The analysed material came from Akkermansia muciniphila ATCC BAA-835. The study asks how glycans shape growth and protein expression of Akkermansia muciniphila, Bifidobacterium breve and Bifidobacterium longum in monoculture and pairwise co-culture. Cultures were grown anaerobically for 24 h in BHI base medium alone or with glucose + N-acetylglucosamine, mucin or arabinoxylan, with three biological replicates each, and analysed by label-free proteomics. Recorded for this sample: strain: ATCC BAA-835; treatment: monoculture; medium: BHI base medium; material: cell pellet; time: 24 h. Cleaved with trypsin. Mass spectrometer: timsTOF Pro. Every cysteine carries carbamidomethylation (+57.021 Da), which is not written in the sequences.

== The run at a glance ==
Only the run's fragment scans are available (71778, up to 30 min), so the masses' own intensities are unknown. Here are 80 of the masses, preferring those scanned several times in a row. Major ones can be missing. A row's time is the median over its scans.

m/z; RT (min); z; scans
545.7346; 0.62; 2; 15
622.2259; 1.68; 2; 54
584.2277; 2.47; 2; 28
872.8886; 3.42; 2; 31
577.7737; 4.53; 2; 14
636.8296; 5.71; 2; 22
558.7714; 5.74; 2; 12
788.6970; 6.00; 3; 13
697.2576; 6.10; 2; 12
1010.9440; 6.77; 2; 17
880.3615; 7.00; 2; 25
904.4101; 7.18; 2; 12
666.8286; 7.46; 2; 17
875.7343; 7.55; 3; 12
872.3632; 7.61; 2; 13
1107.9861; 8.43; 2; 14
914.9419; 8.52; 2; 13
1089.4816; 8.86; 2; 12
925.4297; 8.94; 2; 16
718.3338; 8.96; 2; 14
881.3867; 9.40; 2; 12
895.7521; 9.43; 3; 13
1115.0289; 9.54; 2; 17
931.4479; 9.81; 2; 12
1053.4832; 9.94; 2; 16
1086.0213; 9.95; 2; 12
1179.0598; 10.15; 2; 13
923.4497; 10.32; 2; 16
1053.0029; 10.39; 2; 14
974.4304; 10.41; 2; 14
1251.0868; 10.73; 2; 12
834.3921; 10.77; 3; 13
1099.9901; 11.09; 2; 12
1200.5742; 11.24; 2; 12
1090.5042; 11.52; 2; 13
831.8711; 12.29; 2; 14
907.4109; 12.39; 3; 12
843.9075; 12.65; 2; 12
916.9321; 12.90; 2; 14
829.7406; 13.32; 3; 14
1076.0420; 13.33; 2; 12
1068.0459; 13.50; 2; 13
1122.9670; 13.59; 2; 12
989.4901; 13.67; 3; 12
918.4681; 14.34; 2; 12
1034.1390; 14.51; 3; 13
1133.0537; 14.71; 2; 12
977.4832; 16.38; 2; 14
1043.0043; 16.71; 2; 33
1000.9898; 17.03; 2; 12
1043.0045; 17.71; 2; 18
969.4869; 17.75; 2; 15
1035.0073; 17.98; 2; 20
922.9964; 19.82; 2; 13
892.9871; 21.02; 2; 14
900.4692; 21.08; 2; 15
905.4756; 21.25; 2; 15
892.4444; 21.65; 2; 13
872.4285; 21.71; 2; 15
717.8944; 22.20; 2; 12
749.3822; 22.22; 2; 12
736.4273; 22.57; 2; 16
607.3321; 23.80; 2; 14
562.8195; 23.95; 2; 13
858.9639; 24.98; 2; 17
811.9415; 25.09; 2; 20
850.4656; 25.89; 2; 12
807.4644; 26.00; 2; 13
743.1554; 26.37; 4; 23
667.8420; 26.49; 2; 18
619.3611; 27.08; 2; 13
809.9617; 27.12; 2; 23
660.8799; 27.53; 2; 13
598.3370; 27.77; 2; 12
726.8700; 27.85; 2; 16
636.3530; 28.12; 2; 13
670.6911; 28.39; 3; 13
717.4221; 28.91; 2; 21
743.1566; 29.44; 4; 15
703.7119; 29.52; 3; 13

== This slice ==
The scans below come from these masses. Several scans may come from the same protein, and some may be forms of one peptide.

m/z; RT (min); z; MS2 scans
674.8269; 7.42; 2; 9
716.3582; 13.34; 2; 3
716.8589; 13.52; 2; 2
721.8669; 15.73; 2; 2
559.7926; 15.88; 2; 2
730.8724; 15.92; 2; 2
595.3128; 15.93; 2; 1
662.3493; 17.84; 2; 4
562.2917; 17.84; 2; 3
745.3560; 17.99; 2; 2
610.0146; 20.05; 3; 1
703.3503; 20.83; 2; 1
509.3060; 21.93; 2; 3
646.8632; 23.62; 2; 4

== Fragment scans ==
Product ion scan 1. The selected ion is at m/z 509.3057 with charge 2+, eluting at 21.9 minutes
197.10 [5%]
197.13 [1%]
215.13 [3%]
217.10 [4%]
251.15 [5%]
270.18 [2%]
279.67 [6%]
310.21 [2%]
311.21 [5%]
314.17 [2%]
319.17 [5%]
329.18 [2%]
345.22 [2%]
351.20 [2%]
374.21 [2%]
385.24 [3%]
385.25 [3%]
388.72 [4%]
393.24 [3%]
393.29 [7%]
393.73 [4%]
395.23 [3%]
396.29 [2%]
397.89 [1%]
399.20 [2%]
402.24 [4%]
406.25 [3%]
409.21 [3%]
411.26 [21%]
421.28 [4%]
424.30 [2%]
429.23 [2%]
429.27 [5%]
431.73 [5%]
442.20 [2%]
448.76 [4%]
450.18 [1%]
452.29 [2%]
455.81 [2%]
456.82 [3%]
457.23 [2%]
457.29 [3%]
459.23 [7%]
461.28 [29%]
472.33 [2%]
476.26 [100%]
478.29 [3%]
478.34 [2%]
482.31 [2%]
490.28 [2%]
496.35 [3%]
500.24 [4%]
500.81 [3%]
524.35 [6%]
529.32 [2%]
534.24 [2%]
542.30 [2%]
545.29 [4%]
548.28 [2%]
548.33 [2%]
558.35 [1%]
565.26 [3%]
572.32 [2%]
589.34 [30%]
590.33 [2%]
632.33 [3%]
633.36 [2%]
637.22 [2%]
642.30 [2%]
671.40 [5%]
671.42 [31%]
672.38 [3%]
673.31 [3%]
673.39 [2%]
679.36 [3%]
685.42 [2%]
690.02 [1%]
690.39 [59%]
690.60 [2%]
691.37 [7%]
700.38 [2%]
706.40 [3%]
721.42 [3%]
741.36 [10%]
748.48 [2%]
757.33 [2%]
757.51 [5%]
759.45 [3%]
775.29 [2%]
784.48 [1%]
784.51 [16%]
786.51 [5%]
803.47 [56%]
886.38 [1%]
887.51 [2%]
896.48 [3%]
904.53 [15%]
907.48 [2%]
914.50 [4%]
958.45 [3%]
Ions assigned: 476.26 is y4 | 589.34 is y5 +I | 690.39 is y6 +T | 803.47 is y7 +L | 402.24 is y7++ | 904.53 is y8 +T | 429.27 is b4 | 459.23 is y4-NH3 | 572.32 is y5-NH3 | 672.38 is y6-H2O | 393.24 is y7-H2O++ | 197.13 is b2-H2O | 310.21 is b3-H2O | 411.26 is b4-H2O | 524.35 is b5-H2O
ID: LTLTIPFGR
Reliability: 99%
From: Riboflavin synthase (Amuc_1618, B2ULZ4)

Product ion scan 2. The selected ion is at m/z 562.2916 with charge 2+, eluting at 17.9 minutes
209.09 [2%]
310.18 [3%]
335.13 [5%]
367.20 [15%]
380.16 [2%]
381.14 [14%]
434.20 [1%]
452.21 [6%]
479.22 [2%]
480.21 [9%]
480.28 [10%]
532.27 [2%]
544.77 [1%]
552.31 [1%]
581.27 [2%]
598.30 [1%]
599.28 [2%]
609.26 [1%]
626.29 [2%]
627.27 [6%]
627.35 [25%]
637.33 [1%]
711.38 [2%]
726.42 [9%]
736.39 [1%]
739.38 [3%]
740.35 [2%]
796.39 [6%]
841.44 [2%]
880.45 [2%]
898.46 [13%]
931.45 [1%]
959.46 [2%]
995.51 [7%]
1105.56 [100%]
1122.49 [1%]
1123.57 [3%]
Ions assigned: 310.18 is y2 +YK | 367.20 is y3 +G | 480.28 is y4 +I | 627.35 is y5 +F | 726.42 is y6 +V | 841.44 is y7 +D | 898.46 is y8 +G | 995.51 is y9 +P | 880.45 is y8-H2O | 209.09 is b2-NH3 | 380.16 is b4-H2O | 381.14 is b4-NH3 | 479.22 is b5-H2O | 480.21 is b5-NH3 | 626.29 is b6-H2O | 627.27 is b6-NH3 | 739.38 is b7-H2O | 740.35 is b7-NH3 | 796.39 is b8-H2O | 959.46 is b9-H2O | 1123.57 is prec
ID: QPGDVFIGYK
Reliability: 99%
From: Phosphoribosylformylglycinamidine cyclo-ligase (Amuc_0457, B2UNI3)

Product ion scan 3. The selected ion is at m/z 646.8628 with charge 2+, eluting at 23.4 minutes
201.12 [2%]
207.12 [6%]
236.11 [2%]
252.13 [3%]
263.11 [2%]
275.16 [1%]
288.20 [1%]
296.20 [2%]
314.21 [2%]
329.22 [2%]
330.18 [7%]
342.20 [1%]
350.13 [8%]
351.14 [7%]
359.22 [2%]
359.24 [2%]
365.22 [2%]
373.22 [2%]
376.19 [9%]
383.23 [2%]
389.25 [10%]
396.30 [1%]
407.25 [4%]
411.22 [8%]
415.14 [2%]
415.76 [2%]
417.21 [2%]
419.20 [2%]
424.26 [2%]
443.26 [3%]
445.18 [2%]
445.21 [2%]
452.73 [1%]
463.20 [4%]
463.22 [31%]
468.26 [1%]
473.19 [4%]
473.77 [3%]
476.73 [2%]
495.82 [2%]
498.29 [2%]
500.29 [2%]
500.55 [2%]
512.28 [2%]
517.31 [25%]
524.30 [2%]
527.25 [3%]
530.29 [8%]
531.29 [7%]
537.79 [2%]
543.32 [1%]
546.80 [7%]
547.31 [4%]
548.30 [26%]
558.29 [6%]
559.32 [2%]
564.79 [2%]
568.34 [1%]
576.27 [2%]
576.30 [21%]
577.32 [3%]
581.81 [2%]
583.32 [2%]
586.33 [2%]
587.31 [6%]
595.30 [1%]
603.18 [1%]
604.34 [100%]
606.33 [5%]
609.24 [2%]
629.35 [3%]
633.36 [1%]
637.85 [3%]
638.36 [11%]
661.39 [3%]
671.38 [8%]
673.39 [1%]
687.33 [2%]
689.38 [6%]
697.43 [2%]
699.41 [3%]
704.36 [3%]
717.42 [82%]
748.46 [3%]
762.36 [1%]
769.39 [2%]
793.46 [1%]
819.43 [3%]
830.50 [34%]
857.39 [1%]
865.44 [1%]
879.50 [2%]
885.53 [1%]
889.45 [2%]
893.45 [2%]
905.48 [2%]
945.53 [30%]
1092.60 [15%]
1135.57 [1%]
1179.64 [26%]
Ions assigned: 288.20 is y2 +LR | 389.25 is y3 +T | 517.31 is y4 +Q | 604.34 is y5 +S | 717.42 is y6 +L | 359.22 is y6++ | 830.50 is y7 +L | 415.76 is y7++ | 945.53 is y8 +D | 1092.60 is y9 +F | 546.80 is y9++ | 1179.64 is y10 +S | 201.12 is b2 +IS | 463.22 is b4 +FD | 576.30 is b5 +L | 689.38 is b6 +L | 500.29 is y4-NH3 | 586.33 is y5-H2O | 587.31 is y5-NH3 | 699.41 is y6-H2O | 537.79 is y9-H2O++ | 581.81 is y10-NH3++ | 330.18 is b3-H2O | 445.21 is b4-H2O | 558.29 is b5-H2O | 671.38 is b6-H2O | 548.30 is a5 | 661.39 is a6 | 637.85 is prec-H2O++ | 638.36 is prec-NH3++ | 296.20 is int LLS-H2O | 314.21 is int LLS | 342.20 is int DLL | 350.13 is int SFD | 376.19 is int FDL
ID: ISFDLLSQTLR
Reliability: 99%
From: Riboflavin synthase (Amuc_1618, B2ULZ4)

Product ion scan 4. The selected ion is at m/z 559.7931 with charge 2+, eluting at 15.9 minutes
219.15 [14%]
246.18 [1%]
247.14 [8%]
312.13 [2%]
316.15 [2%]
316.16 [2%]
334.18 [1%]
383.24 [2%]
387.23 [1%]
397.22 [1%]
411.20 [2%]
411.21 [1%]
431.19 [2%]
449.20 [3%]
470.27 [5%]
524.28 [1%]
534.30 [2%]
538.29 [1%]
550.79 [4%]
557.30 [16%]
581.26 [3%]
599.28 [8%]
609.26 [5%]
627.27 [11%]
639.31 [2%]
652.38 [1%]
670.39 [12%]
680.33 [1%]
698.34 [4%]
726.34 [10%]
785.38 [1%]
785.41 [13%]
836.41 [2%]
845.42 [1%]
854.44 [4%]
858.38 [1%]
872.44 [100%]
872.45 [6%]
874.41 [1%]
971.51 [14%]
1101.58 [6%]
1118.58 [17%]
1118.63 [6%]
Ions assigned: 246.18 is y2 +VK | 383.24 is y3 +H | 470.27 is y4 +S | 557.30 is y5 +S | 670.39 is y6 +I | 785.41 is y7 +D | 872.45 is y8 +S | 971.51 is y9 +V | 247.14 is b2 +FV | 334.18 is b3 +S | 449.20 is b4 +D | 652.38 is y6-H2O | 854.44 is y8-H2O | 431.19 is b4-H2O | 219.15 is a2 | 550.79 is prec-H2O++ | 1118.58 is prec | 312.13 is int SSH | 316.15 is int SDI | 411.20 is int SSHV
ID: FVSDISSHVK
Reliability: 99%
From: Phosphoribosylformylglycinamidine cyclo-ligase (Amuc_0457, B2UNI3)

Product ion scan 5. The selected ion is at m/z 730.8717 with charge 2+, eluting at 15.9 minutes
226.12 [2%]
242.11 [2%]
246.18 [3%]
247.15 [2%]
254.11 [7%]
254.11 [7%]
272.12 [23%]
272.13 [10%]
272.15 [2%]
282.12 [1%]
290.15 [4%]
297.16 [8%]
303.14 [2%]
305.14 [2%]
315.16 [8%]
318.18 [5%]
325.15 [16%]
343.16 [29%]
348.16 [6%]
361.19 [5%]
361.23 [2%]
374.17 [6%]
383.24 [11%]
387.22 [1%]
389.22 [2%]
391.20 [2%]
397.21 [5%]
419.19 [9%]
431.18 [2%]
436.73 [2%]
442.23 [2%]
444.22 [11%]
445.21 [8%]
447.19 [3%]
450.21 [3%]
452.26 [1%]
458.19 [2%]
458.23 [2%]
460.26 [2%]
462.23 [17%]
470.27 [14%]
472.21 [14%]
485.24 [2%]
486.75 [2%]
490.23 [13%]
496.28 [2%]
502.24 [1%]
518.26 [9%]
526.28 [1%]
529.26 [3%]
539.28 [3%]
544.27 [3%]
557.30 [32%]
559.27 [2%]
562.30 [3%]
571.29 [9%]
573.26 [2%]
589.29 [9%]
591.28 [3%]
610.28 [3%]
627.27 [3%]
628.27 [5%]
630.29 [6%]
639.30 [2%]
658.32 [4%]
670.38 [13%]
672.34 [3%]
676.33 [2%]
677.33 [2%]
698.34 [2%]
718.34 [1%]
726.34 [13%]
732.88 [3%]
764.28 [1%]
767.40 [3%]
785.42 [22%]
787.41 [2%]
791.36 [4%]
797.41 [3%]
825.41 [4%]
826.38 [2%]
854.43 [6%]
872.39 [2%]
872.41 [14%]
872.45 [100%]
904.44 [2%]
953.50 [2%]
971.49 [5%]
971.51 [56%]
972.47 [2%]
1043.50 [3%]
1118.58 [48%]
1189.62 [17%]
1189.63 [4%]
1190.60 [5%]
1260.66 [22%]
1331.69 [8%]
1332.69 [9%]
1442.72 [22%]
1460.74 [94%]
Compared with scan 4, the neutral mass is about 342.16 Da heavier. The peaks in common include scan 4's y2, y3, y4, y5, y6, y7, y8 and y9. Shifted by that mass: scan 4's b2 to 589.29 (b6 here), b3 to 676.33 (b7 here), b4 to 791.36 (b8 here).
Ions assigned: 246.18 is y2 +VK | 383.24 is y3 +H | 470.27 is y4 +S | 557.30 is y5 +S | 670.38 is y6 +I | 785.42 is y7 +D | 872.45 is y8 +S | 436.73 is y8++ | 971.51 is y9 +V | 1118.58 is y10 +F | 1189.62 is y11 +A | 1260.66 is y12 +A | 1331.69 is y13 +A | 272.12 is b3 +EAA | 343.16 is b4 +A | 490.23 is b5 +F | 589.29 is b6 +V | 676.33 is b7 +S | 791.36 is b8 +D | 904.44 is b9 +I | 452.26 is y4-H2O | 767.40 is y7-H2O | 854.43 is y8-H2O | 953.50 is y9-H2O | 254.11 is b3-H2O | 325.15 is b4-H2O | 472.21 is b5-H2O | 571.29 is b6-H2O | 658.32 is b7-H2O | 315.16 is a4 | 462.23 is a5 | 1460.74 is prec | 290.15 is int AAF | 318.18 is int AFV | 361.19 is int AAAF | 389.22 is int AAFV | 1332.69 is y13 isotope
ID: EAAAFVSDISSHVK
Reliability: 99%
From: Phosphoribosylformylglycinamidine cyclo-ligase (Amuc_0457, B2UNI3)

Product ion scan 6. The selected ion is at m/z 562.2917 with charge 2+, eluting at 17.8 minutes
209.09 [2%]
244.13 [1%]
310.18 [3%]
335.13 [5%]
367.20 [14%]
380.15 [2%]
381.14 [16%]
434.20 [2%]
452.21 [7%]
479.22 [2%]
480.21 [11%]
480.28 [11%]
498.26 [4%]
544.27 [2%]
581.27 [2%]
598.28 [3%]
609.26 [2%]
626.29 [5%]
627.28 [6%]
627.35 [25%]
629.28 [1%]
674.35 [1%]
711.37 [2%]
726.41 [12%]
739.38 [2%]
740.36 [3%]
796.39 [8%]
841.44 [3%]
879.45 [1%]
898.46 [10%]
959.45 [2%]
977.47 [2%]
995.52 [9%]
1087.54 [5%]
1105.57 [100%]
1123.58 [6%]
The same precursor as scan 2 and at about the same time. The peaks in common include that scan's y2, y3, y4, y5, y6, y7, y8 and y9.
Ions assigned: 310.18 is y2 +YK | 367.20 is y3 +G | 480.28 is y4 +I | 627.35 is y5 +F | 726.41 is y6 +V | 841.44 is y7 +D | 898.46 is y8 +G | 995.52 is y9 +P | 498.26 is y9++ | 977.47 is b9 | 209.09 is b2-NH3 | 380.15 is b4-H2O | 381.14 is b4-NH3 | 479.22 is b5-H2O | 480.21 is b5-NH3 | 626.29 is b6-H2O | 627.28 is b6-NH3 | 739.38 is b7-H2O | 740.36 is b7-NH3 | 796.39 is b8-H2O | 959.45 is b9-H2O | 1123.58 is prec
ID: QPGDVFIGYK
Reliability: 99%
From: Phosphoribosylformylglycinamidine cyclo-ligase (Amuc_0457, B2UNI3)

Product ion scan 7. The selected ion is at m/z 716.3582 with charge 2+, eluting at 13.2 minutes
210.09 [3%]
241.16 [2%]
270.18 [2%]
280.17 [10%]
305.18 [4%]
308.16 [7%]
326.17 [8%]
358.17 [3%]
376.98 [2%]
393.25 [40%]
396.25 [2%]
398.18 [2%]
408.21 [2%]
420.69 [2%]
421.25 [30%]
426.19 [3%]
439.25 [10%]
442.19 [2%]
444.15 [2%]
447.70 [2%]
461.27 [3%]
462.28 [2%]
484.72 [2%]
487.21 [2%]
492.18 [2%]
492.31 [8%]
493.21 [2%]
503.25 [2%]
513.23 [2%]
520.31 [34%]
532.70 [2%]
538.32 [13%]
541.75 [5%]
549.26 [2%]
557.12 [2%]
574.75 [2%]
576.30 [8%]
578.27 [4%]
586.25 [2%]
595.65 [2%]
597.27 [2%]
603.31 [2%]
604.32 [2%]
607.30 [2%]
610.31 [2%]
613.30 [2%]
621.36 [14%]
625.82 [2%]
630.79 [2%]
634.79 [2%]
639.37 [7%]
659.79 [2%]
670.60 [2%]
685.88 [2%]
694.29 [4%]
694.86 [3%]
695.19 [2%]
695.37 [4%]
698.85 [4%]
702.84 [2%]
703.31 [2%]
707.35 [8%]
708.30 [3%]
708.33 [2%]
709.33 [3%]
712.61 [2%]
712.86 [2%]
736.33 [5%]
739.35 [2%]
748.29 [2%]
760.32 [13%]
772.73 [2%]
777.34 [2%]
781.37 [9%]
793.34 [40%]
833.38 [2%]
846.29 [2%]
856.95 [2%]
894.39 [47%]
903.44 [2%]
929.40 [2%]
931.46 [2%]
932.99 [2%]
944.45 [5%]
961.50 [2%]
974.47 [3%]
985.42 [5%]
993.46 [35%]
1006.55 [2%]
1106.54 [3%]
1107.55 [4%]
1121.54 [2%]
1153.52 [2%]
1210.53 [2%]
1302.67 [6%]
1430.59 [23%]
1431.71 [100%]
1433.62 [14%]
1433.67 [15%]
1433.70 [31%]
Ions assigned: 305.18 is y3 +GTK | 461.27 is y5 +GV | 576.30 is y6 +D | 736.33 is y7 +C | 793.34 is y8 +G | 894.39 is y9 +T | 447.70 is y9++ | 993.46 is y10 +V | 1106.54 is y11 +I | 603.31 is y12++ +V | 1302.67 is y13 +P | 326.17 is b3 +EPV | 439.25 is b4 +I | 538.32 is b5 +V | 639.37 is b6 +T | 308.16 is b3-H2O | 421.25 is b4-H2O | 520.31 is b5-H2O | 621.36 is b6-H2O | 707.35 is prec-H2O++ | 1431.71 is prec
ID: EPVIVTGCDGVGTK
Reliability: 99%
From: Phosphoribosylformylglycinamidine cyclo-ligase (Amuc_0457, B2UNI3)

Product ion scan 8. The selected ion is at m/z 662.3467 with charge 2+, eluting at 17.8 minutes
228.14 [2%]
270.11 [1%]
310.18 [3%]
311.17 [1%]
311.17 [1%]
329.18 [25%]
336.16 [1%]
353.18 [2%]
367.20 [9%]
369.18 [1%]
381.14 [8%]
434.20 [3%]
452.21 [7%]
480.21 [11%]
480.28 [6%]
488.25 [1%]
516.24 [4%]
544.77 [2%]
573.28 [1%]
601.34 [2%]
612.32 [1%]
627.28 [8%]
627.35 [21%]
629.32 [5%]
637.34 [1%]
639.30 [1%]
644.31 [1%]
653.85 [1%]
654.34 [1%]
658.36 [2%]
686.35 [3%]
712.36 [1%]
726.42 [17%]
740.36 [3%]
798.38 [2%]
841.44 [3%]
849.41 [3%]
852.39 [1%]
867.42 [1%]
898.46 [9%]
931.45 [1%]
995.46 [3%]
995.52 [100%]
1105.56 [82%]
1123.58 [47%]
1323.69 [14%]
Against scan 6, the neutral mass is about 200.11 Da heavier. Shared peaks include scan 6's y2, y3, y4, y5, y6, y7, y8 and y9.
Ions assigned: 310.18 is y2 +YK | 367.20 is y3 +G | 480.28 is y4 +I | 627.35 is y5 +F | 726.42 is y6 +V | 841.44 is y7 +D | 898.46 is y8 +G | 995.52 is y9 +P | 1123.58 is y10 +Q | 329.18 is b3 +TVQ | 1105.56 is y10-H2O | 311.17 is b3-H2O | 653.85 is prec-NH3++ | 1323.69 is prec | 228.14 is int VQ | 270.11 is int PGD | 369.18 is int PGDV | 516.24 is int PGDVF | 654.34 is prec-NH3++ isotope
ID: TVQPGDVFIGYK
Reliability: 99%
From: Phosphoribosylformylglycinamidine cyclo-ligase (Amuc_0457, B2UNI3)

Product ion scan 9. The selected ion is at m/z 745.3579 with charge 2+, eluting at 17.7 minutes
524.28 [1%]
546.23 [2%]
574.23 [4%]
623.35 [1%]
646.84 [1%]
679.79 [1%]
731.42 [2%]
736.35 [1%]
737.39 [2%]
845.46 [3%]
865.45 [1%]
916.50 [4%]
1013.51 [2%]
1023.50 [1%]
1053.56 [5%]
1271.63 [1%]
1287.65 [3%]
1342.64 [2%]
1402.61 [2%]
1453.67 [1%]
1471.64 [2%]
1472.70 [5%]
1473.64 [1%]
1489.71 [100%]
Ions assigned: 731.42 is y6 | 845.46 is y7 +N | 916.50 is y8 +A | 1053.56 is y9 +H | 1287.65 is y11 +SF | 574.23 is b5 | 546.23 is a5 | 736.35 is prec-H2O++ | 1489.71 is prec
ID: SDSFHANGWSLIR
Reliability: 90%
From: Phosphoribosylformylglycinamidine cyclo-ligase (Amuc_0457, B2UNI3)

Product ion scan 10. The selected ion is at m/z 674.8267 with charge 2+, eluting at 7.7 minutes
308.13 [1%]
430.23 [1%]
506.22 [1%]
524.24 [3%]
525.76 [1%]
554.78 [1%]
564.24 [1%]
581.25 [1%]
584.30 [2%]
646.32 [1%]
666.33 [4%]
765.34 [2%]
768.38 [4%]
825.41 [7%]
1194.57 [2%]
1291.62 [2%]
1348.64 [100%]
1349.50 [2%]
Ions assigned: no assignments
ID: unidentified

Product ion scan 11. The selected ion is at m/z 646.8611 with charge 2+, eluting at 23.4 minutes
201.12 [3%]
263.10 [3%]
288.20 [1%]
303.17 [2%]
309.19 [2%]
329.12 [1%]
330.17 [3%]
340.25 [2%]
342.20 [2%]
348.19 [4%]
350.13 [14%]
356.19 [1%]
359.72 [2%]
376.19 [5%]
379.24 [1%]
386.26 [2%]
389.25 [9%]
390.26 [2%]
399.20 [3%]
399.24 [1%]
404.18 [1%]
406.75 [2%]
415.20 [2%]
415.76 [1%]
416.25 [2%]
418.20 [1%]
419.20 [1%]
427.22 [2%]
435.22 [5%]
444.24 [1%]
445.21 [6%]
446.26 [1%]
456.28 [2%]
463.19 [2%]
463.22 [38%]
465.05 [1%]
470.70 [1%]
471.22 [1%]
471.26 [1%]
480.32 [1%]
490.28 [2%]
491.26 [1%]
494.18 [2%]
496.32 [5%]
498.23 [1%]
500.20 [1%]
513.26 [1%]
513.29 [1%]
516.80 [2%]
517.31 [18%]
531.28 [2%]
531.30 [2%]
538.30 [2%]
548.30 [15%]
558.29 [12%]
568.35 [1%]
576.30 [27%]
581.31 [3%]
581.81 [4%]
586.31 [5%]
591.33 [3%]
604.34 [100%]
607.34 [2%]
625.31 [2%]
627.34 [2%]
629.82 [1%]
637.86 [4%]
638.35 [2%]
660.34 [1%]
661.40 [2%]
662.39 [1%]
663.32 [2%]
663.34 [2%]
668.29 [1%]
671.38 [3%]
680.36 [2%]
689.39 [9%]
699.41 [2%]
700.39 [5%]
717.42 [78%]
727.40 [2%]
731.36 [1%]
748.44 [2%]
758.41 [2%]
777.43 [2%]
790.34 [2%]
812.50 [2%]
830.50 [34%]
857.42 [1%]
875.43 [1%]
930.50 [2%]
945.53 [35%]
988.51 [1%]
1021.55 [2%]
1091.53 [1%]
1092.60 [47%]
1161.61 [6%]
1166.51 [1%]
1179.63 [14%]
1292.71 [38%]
The same precursor as scan 3 and at about the same time. The peaks in common include scan 3's y4, y5, y6, y7, y7++, y8, y9 and y10.
Ions assigned: 288.20 is y2 +LR | 389.25 is y3 +T | 517.31 is y4 +Q | 604.34 is y5 +S | 717.42 is y6 +L | 830.50 is y7 +L | 415.76 is y7++ | 945.53 is y8 +D | 1092.60 is y9 +F | 1179.63 is y10 +S | 201.12 is b2 +IS | 348.19 is b3 +F | 463.22 is b4 +D | 576.30 is b5 +L | 689.39 is b6 +L | 699.41 is y6-H2O | 700.39 is y6-NH3 | 812.50 is y7-H2O | 406.75 is y7-H2O++ | 1161.61 is y10-H2O | 581.31 is y10-H2O++ | 581.81 is y10-NH3++ | 330.17 is b3-H2O | 445.21 is b4-H2O | 558.29 is b5-H2O | 671.38 is b6-H2O | 758.41 is b7-H2O | 548.30 is a5 | 637.86 is prec-H2O++ | 638.35 is prec-NH3++ | 1292.71 is prec | 342.20 is int DLL | 350.13 is int SFD | 376.19 is int FDL
ID: ISFDLLSQTLR
Reliability: 99%
From: Riboflavin synthase (Amuc_1618, B2ULZ4)

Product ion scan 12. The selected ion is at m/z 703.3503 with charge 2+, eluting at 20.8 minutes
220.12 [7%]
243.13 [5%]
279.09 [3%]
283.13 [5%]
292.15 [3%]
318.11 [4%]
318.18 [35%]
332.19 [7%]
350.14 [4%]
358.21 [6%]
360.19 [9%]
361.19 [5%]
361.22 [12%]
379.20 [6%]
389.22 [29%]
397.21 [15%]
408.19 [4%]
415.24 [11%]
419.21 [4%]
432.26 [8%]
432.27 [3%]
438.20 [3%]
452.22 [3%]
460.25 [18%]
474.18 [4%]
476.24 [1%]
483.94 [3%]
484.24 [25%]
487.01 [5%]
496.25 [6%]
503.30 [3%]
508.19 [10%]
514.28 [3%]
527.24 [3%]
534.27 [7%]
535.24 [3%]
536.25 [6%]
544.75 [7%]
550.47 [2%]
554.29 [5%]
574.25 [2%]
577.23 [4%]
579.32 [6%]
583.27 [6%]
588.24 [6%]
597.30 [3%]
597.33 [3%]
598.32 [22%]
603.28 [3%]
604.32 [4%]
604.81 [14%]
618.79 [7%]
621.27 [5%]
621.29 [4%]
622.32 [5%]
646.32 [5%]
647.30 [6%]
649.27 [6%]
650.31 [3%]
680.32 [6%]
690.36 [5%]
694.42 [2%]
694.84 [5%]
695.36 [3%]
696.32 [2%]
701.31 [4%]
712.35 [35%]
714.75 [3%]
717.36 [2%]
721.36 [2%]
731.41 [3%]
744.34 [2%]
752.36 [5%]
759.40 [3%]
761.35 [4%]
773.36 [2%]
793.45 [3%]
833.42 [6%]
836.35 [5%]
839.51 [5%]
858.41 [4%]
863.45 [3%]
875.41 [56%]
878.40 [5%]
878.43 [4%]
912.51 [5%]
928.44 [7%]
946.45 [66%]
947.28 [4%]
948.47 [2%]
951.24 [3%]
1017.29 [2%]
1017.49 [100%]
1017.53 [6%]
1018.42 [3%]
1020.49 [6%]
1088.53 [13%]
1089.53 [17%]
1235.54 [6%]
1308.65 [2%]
Ions assigned: 397.21 is y3 +SYK | 484.24 is y4 +S | 597.33 is y5 +L | 712.35 is y6 +D | 875.41 is y7 +Y | 946.45 is y8 +A | 1017.49 is y9 +A | 1088.53 is y10 +A | 318.18 is b3 +GLF | 389.22 is b4 +A | 460.25 is b5 +A | 379.20 is y3-H2O | 579.32 is y5-H2O | 928.44 is y8-H2O | 536.25 is y10-NH3++ | 361.22 is a4 | 432.26 is a5 | 694.84 is prec-NH3++ | 332.19 is int LFA | 350.14 is int AYD | 361.19 is int FAAA | 1089.53 is y10 isotope
ID: GLFAAAYDLSSYK
Reliability: 99%
From: Phosphoribosylformylglycinamidine cyclo-ligase (Amuc_0457, B2UNI3)

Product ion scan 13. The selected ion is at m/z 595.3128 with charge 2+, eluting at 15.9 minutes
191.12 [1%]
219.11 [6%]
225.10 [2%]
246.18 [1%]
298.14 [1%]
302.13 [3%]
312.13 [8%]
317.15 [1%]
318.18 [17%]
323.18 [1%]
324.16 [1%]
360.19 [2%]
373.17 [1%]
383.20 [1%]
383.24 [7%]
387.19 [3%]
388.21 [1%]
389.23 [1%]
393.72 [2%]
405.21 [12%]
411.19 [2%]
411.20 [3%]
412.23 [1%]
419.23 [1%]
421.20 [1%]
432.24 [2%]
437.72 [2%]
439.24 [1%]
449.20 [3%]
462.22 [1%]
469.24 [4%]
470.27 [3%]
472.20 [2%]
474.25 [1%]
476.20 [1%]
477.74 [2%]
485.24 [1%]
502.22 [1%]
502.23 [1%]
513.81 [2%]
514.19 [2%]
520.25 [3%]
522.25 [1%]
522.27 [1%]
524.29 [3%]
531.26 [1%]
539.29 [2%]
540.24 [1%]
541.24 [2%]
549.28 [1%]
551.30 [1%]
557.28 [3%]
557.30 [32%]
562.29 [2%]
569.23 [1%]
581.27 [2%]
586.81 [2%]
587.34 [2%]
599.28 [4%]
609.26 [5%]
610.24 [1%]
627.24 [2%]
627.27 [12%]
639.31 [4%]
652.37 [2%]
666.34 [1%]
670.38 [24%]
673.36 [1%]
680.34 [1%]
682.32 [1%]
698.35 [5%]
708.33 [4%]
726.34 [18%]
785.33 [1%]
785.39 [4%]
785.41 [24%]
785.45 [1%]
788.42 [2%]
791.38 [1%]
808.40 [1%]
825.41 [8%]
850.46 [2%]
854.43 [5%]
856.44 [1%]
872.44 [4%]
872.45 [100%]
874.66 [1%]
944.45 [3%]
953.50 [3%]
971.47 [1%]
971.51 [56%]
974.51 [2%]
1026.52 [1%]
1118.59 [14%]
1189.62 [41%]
Against scan 4, this peptide measures about 71.04 Da heavier. Recurring here: scan 4's y2, y3, y4, y5, y6, y7, y8 and y9. Shifted by that mass: that scan's b2 to 318.18 (b3 here), b3 to 405.21 (b4 here), b4 to 520.25 (b5 here).
Ions assigned: 246.18 is y2 +VK | 383.24 is y3 +H | 470.27 is y4 +S | 557.30 is y5 +S | 670.38 is y6 +I | 785.41 is y7 +D | 872.45 is y8 +S | 971.51 is y9 +V | 1118.59 is y10 +F | 219.11 is b2 +AF | 318.18 is b3 +V | 405.21 is b4 +S | 520.25 is b5 +D | 944.45 is b9 | 522.27 is b10++ +V | 539.29 is y5-H2O | 652.37 is y6-H2O | 854.43 is y8-H2O | 953.50 is y9-H2O | 502.23 is b5-H2O | 191.12 is a2 | 586.81 is prec-NH3++ | 1189.62 is prec | 302.13 is int VSD | 312.13 is int SSH | 411.20 is int SSHV | 449.20 is int FVSD
ID: AFVSDISSHVK
Reliability: 99%
From: Phosphoribosylformylglycinamidine cyclo-ligase (Amuc_0457, B2UNI3)

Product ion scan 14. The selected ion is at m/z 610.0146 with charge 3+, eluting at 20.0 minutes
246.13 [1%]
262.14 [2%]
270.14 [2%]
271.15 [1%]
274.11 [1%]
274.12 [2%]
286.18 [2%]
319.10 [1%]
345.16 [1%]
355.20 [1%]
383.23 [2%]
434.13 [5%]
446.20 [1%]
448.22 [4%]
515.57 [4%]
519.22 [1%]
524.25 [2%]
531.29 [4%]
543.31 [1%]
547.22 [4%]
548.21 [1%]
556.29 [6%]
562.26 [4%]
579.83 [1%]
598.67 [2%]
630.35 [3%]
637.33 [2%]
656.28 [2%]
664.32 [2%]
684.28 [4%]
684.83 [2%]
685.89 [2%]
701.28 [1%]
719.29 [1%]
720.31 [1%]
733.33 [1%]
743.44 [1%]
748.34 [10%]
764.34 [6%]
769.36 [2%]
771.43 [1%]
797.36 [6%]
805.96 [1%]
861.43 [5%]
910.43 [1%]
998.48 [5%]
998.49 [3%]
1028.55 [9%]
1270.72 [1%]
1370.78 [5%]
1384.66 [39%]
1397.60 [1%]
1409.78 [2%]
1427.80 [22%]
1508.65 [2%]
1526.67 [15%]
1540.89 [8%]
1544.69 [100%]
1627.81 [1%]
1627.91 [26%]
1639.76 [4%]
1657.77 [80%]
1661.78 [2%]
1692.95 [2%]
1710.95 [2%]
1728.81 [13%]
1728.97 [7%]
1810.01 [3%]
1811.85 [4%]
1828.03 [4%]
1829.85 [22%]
Ions assigned: 531.29 is y4 | 630.35 is y5 +V | 743.44 is y6 +L | 1028.55 is y9 +PGM | 1370.78 is y12 +TLK | 685.89 is y12++ | 1427.80 is y13 +G | 1540.89 is y14 +L | 1627.91 is y15 +S | 543.31 is y15+++ | 1728.97 is y16 +T | 1409.78 is y13-H2O | 805.96 is y15-NH3++ | 1710.95 is y16-H2O | 270.14 is b3-H2O | 383.23 is b4-H2O | 1828.03 is prec
ID: VTSLGTLKPGMLVNLER
Reliability: 99%
From: Riboflavin synthase (Amuc_1618, B2ULZ4)
Looks chimeric with: TAICGTDLHIWNWDK [z=3] - 262.14 is y2 | 286.18 is b3 | 446.20 is b4 | 448.22 is y3 | 562.26 is y4 | 748.34 is y5 | 861.43 is y6 | 998.49 is y7 | 1384.66 is y11 | 1544.69 is y12 | 1657.77 is y13 | 1728.81 is y14

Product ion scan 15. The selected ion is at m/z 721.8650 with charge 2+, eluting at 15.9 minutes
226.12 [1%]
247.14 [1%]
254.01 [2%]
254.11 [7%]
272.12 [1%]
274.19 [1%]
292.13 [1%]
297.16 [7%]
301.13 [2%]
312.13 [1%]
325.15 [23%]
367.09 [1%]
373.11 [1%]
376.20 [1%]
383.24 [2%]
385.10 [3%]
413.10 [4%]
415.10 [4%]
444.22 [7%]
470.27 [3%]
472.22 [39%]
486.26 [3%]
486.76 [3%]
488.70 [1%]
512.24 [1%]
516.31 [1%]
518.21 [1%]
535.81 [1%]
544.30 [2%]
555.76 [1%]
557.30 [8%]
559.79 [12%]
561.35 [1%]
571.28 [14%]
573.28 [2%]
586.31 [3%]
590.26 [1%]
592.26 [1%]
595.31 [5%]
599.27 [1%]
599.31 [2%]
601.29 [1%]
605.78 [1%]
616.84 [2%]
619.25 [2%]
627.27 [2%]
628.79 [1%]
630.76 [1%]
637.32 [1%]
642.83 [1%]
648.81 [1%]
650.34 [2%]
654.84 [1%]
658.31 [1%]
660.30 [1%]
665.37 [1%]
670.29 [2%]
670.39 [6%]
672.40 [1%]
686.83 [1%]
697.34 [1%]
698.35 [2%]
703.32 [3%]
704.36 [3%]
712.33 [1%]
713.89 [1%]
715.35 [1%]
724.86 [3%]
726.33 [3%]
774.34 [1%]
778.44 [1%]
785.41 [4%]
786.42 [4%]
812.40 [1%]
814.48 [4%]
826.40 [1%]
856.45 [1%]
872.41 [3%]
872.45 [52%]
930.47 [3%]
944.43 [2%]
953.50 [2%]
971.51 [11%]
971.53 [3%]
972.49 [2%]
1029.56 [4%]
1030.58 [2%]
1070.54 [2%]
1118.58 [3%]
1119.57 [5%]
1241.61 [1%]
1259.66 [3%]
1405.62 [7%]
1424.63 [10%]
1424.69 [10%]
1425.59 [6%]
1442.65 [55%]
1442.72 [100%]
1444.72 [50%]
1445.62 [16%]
Against scan 5, this peptide measures about 18.01 Da lighter. The peaks in common include that scan's y3, y4, y5, y6, y7, y8, y9 and y10. Shifted by that mass: scan 5's b3 to 254.11, b4 to 325.15, b5 to 472.22, b6 to 571.28.
Ions assigned: 383.24 is y3 +HVK | 470.27 is y4 +S | 557.30 is y5 +S | 670.39 is y6 +I | 785.41 is y7 +D | 872.45 is y8 +S | 971.51 is y9 +V | 486.26 is y9++ | 1118.58 is y10 +F | 559.79 is y10++ | 595.31 is y11++ +A | 254.11 is b3 +(-18.01)-EAA | 325.15 is b4 +A | 472.22 is b5 +F | 571.28 is b6 +V | 599.27 is b12++ | 648.81 is b13++ +V | 953.50 is y9-H2O | 586.31 is y11-H2O++ | 590.26 is b12-H2O++ | 226.12 is a3 | 297.16 is a4 | 444.22 is a5 | 1442.72 is prec | 786.42 is y7 isotope
ID: (-18.01)-EAAAFVSDISSHVK
Reliability: 75%
From: Phosphoribosylformylglycinamidine cyclo-ligase (Amuc_0457, B2UNI3), if the peptide is right

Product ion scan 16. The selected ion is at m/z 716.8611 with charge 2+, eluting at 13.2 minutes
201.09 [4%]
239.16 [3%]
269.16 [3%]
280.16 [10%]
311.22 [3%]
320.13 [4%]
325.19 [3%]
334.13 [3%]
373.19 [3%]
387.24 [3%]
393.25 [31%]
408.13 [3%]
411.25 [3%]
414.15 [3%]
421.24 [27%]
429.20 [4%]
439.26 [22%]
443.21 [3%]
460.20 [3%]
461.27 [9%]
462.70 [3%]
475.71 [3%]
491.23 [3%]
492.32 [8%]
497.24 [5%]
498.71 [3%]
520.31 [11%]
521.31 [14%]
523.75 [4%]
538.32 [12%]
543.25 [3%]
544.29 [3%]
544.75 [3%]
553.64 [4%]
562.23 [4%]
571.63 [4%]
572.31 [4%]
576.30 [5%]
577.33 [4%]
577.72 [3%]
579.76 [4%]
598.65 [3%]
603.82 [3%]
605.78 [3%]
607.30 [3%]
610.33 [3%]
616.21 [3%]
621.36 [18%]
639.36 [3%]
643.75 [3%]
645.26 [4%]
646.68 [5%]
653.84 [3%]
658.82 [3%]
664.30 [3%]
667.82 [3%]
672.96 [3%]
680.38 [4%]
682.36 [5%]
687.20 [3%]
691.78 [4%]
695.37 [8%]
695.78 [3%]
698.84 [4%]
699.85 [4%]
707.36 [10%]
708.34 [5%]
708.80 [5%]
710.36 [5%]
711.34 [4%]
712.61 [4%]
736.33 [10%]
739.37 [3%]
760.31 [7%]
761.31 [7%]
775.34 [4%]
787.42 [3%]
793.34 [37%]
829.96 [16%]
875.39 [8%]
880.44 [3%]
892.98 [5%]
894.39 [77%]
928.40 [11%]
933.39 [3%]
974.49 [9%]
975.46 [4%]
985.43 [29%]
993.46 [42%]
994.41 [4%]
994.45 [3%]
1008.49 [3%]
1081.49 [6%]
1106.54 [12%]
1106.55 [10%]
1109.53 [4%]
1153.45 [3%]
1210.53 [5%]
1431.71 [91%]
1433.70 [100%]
Ions assigned: 461.27 is y5 | 576.30 is y6 +D | 736.33 is y7 +C | 793.34 is y8 +G | 894.39 is y9 +T | 993.46 is y10 +V | 497.24 is y10++ | 1106.55 is y11 +I | 439.26 is b4 | 538.32 is b5 +V | 639.36 is b6 +T | 775.34 is y8-H2O | 975.46 is y10-H2O | 421.24 is b4-H2O | 520.31 is b5-H2O | 621.36 is b6-H2O | 1109.53 is b11-H2O | 707.36 is prec-H2O++ | 1431.71 is prec | 521.31 is b5-H2O isotope
ID: EPVIVTGCDGVGTK picked at isotope +1
Reliability: 99%
From: Phosphoribosylformylglycinamidine cyclo-ligase (Amuc_0457, B2UNI3)

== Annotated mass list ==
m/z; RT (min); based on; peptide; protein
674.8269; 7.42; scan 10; unassigned; -
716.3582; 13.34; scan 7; EPVIVTGCDGVGTK; Phosphoribosylformylglycinamidine cyclo-ligase (B2UNI3)
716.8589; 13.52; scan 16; EPVIVTGCDGVGTK picked at isotope +1; Phosphoribosylformylglycinamidine cyclo-ligase (B2UNI3)
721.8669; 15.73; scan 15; (-18.01)-EAAAFVSDISSHVK (uncertain); Phosphoribosylformylglycinamidine cyclo-ligase (B2UNI3), if the peptide is right
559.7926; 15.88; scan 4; FVSDISSHVK; Phosphoribosylformylglycinamidine cyclo-ligase (B2UNI3)
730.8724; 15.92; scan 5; EAAAFVSDISSHVK; Phosphoribosylformylglycinamidine cyclo-ligase (B2UNI3)
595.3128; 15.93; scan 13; AFVSDISSHVK; Phosphoribosylformylglycinamidine cyclo-ligase (B2UNI3)
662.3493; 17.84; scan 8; TVQPGDVFIGYK; Phosphoribosylformylglycinamidine cyclo-ligase (B2UNI3)
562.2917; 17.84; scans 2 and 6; QPGDVFIGYK; Phosphoribosylformylglycinamidine cyclo-ligase (B2UNI3)
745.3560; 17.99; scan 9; SDSFHANGWSLIR; Phosphoribosylformylglycinamidine cyclo-ligase (B2UNI3)
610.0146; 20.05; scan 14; VTSLGTLKPGMLVNLER; Riboflavin synthase (B2ULZ4)
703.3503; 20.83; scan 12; GLFAAAYDLSSYK; Phosphoribosylformylglycinamidine cyclo-ligase (B2UNI3)
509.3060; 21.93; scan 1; LTLTIPFGR; Riboflavin synthase (B2ULZ4)
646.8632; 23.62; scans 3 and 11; ISFDLLSQTLR; Riboflavin synthase (B2ULZ4)

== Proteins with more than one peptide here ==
- Scans 1, 3, 11 and 14: 3 peptides of Riboflavin synthase (Amuc_1618, B2ULZ4). These scans cover residues 24-32 and 57-84 of its 201 residues.
- Scans 2, 4, 5, 6, 7, 8, 9, 12, 13 and 16: 8 peptides of Phosphoribosylformylglycinamidine cyclo-ligase (Amuc_0457, B2UNI3). These scans cover residues 16-29, 42-68 and 174-198 of its 333 residues. Scan 15 may belong here too.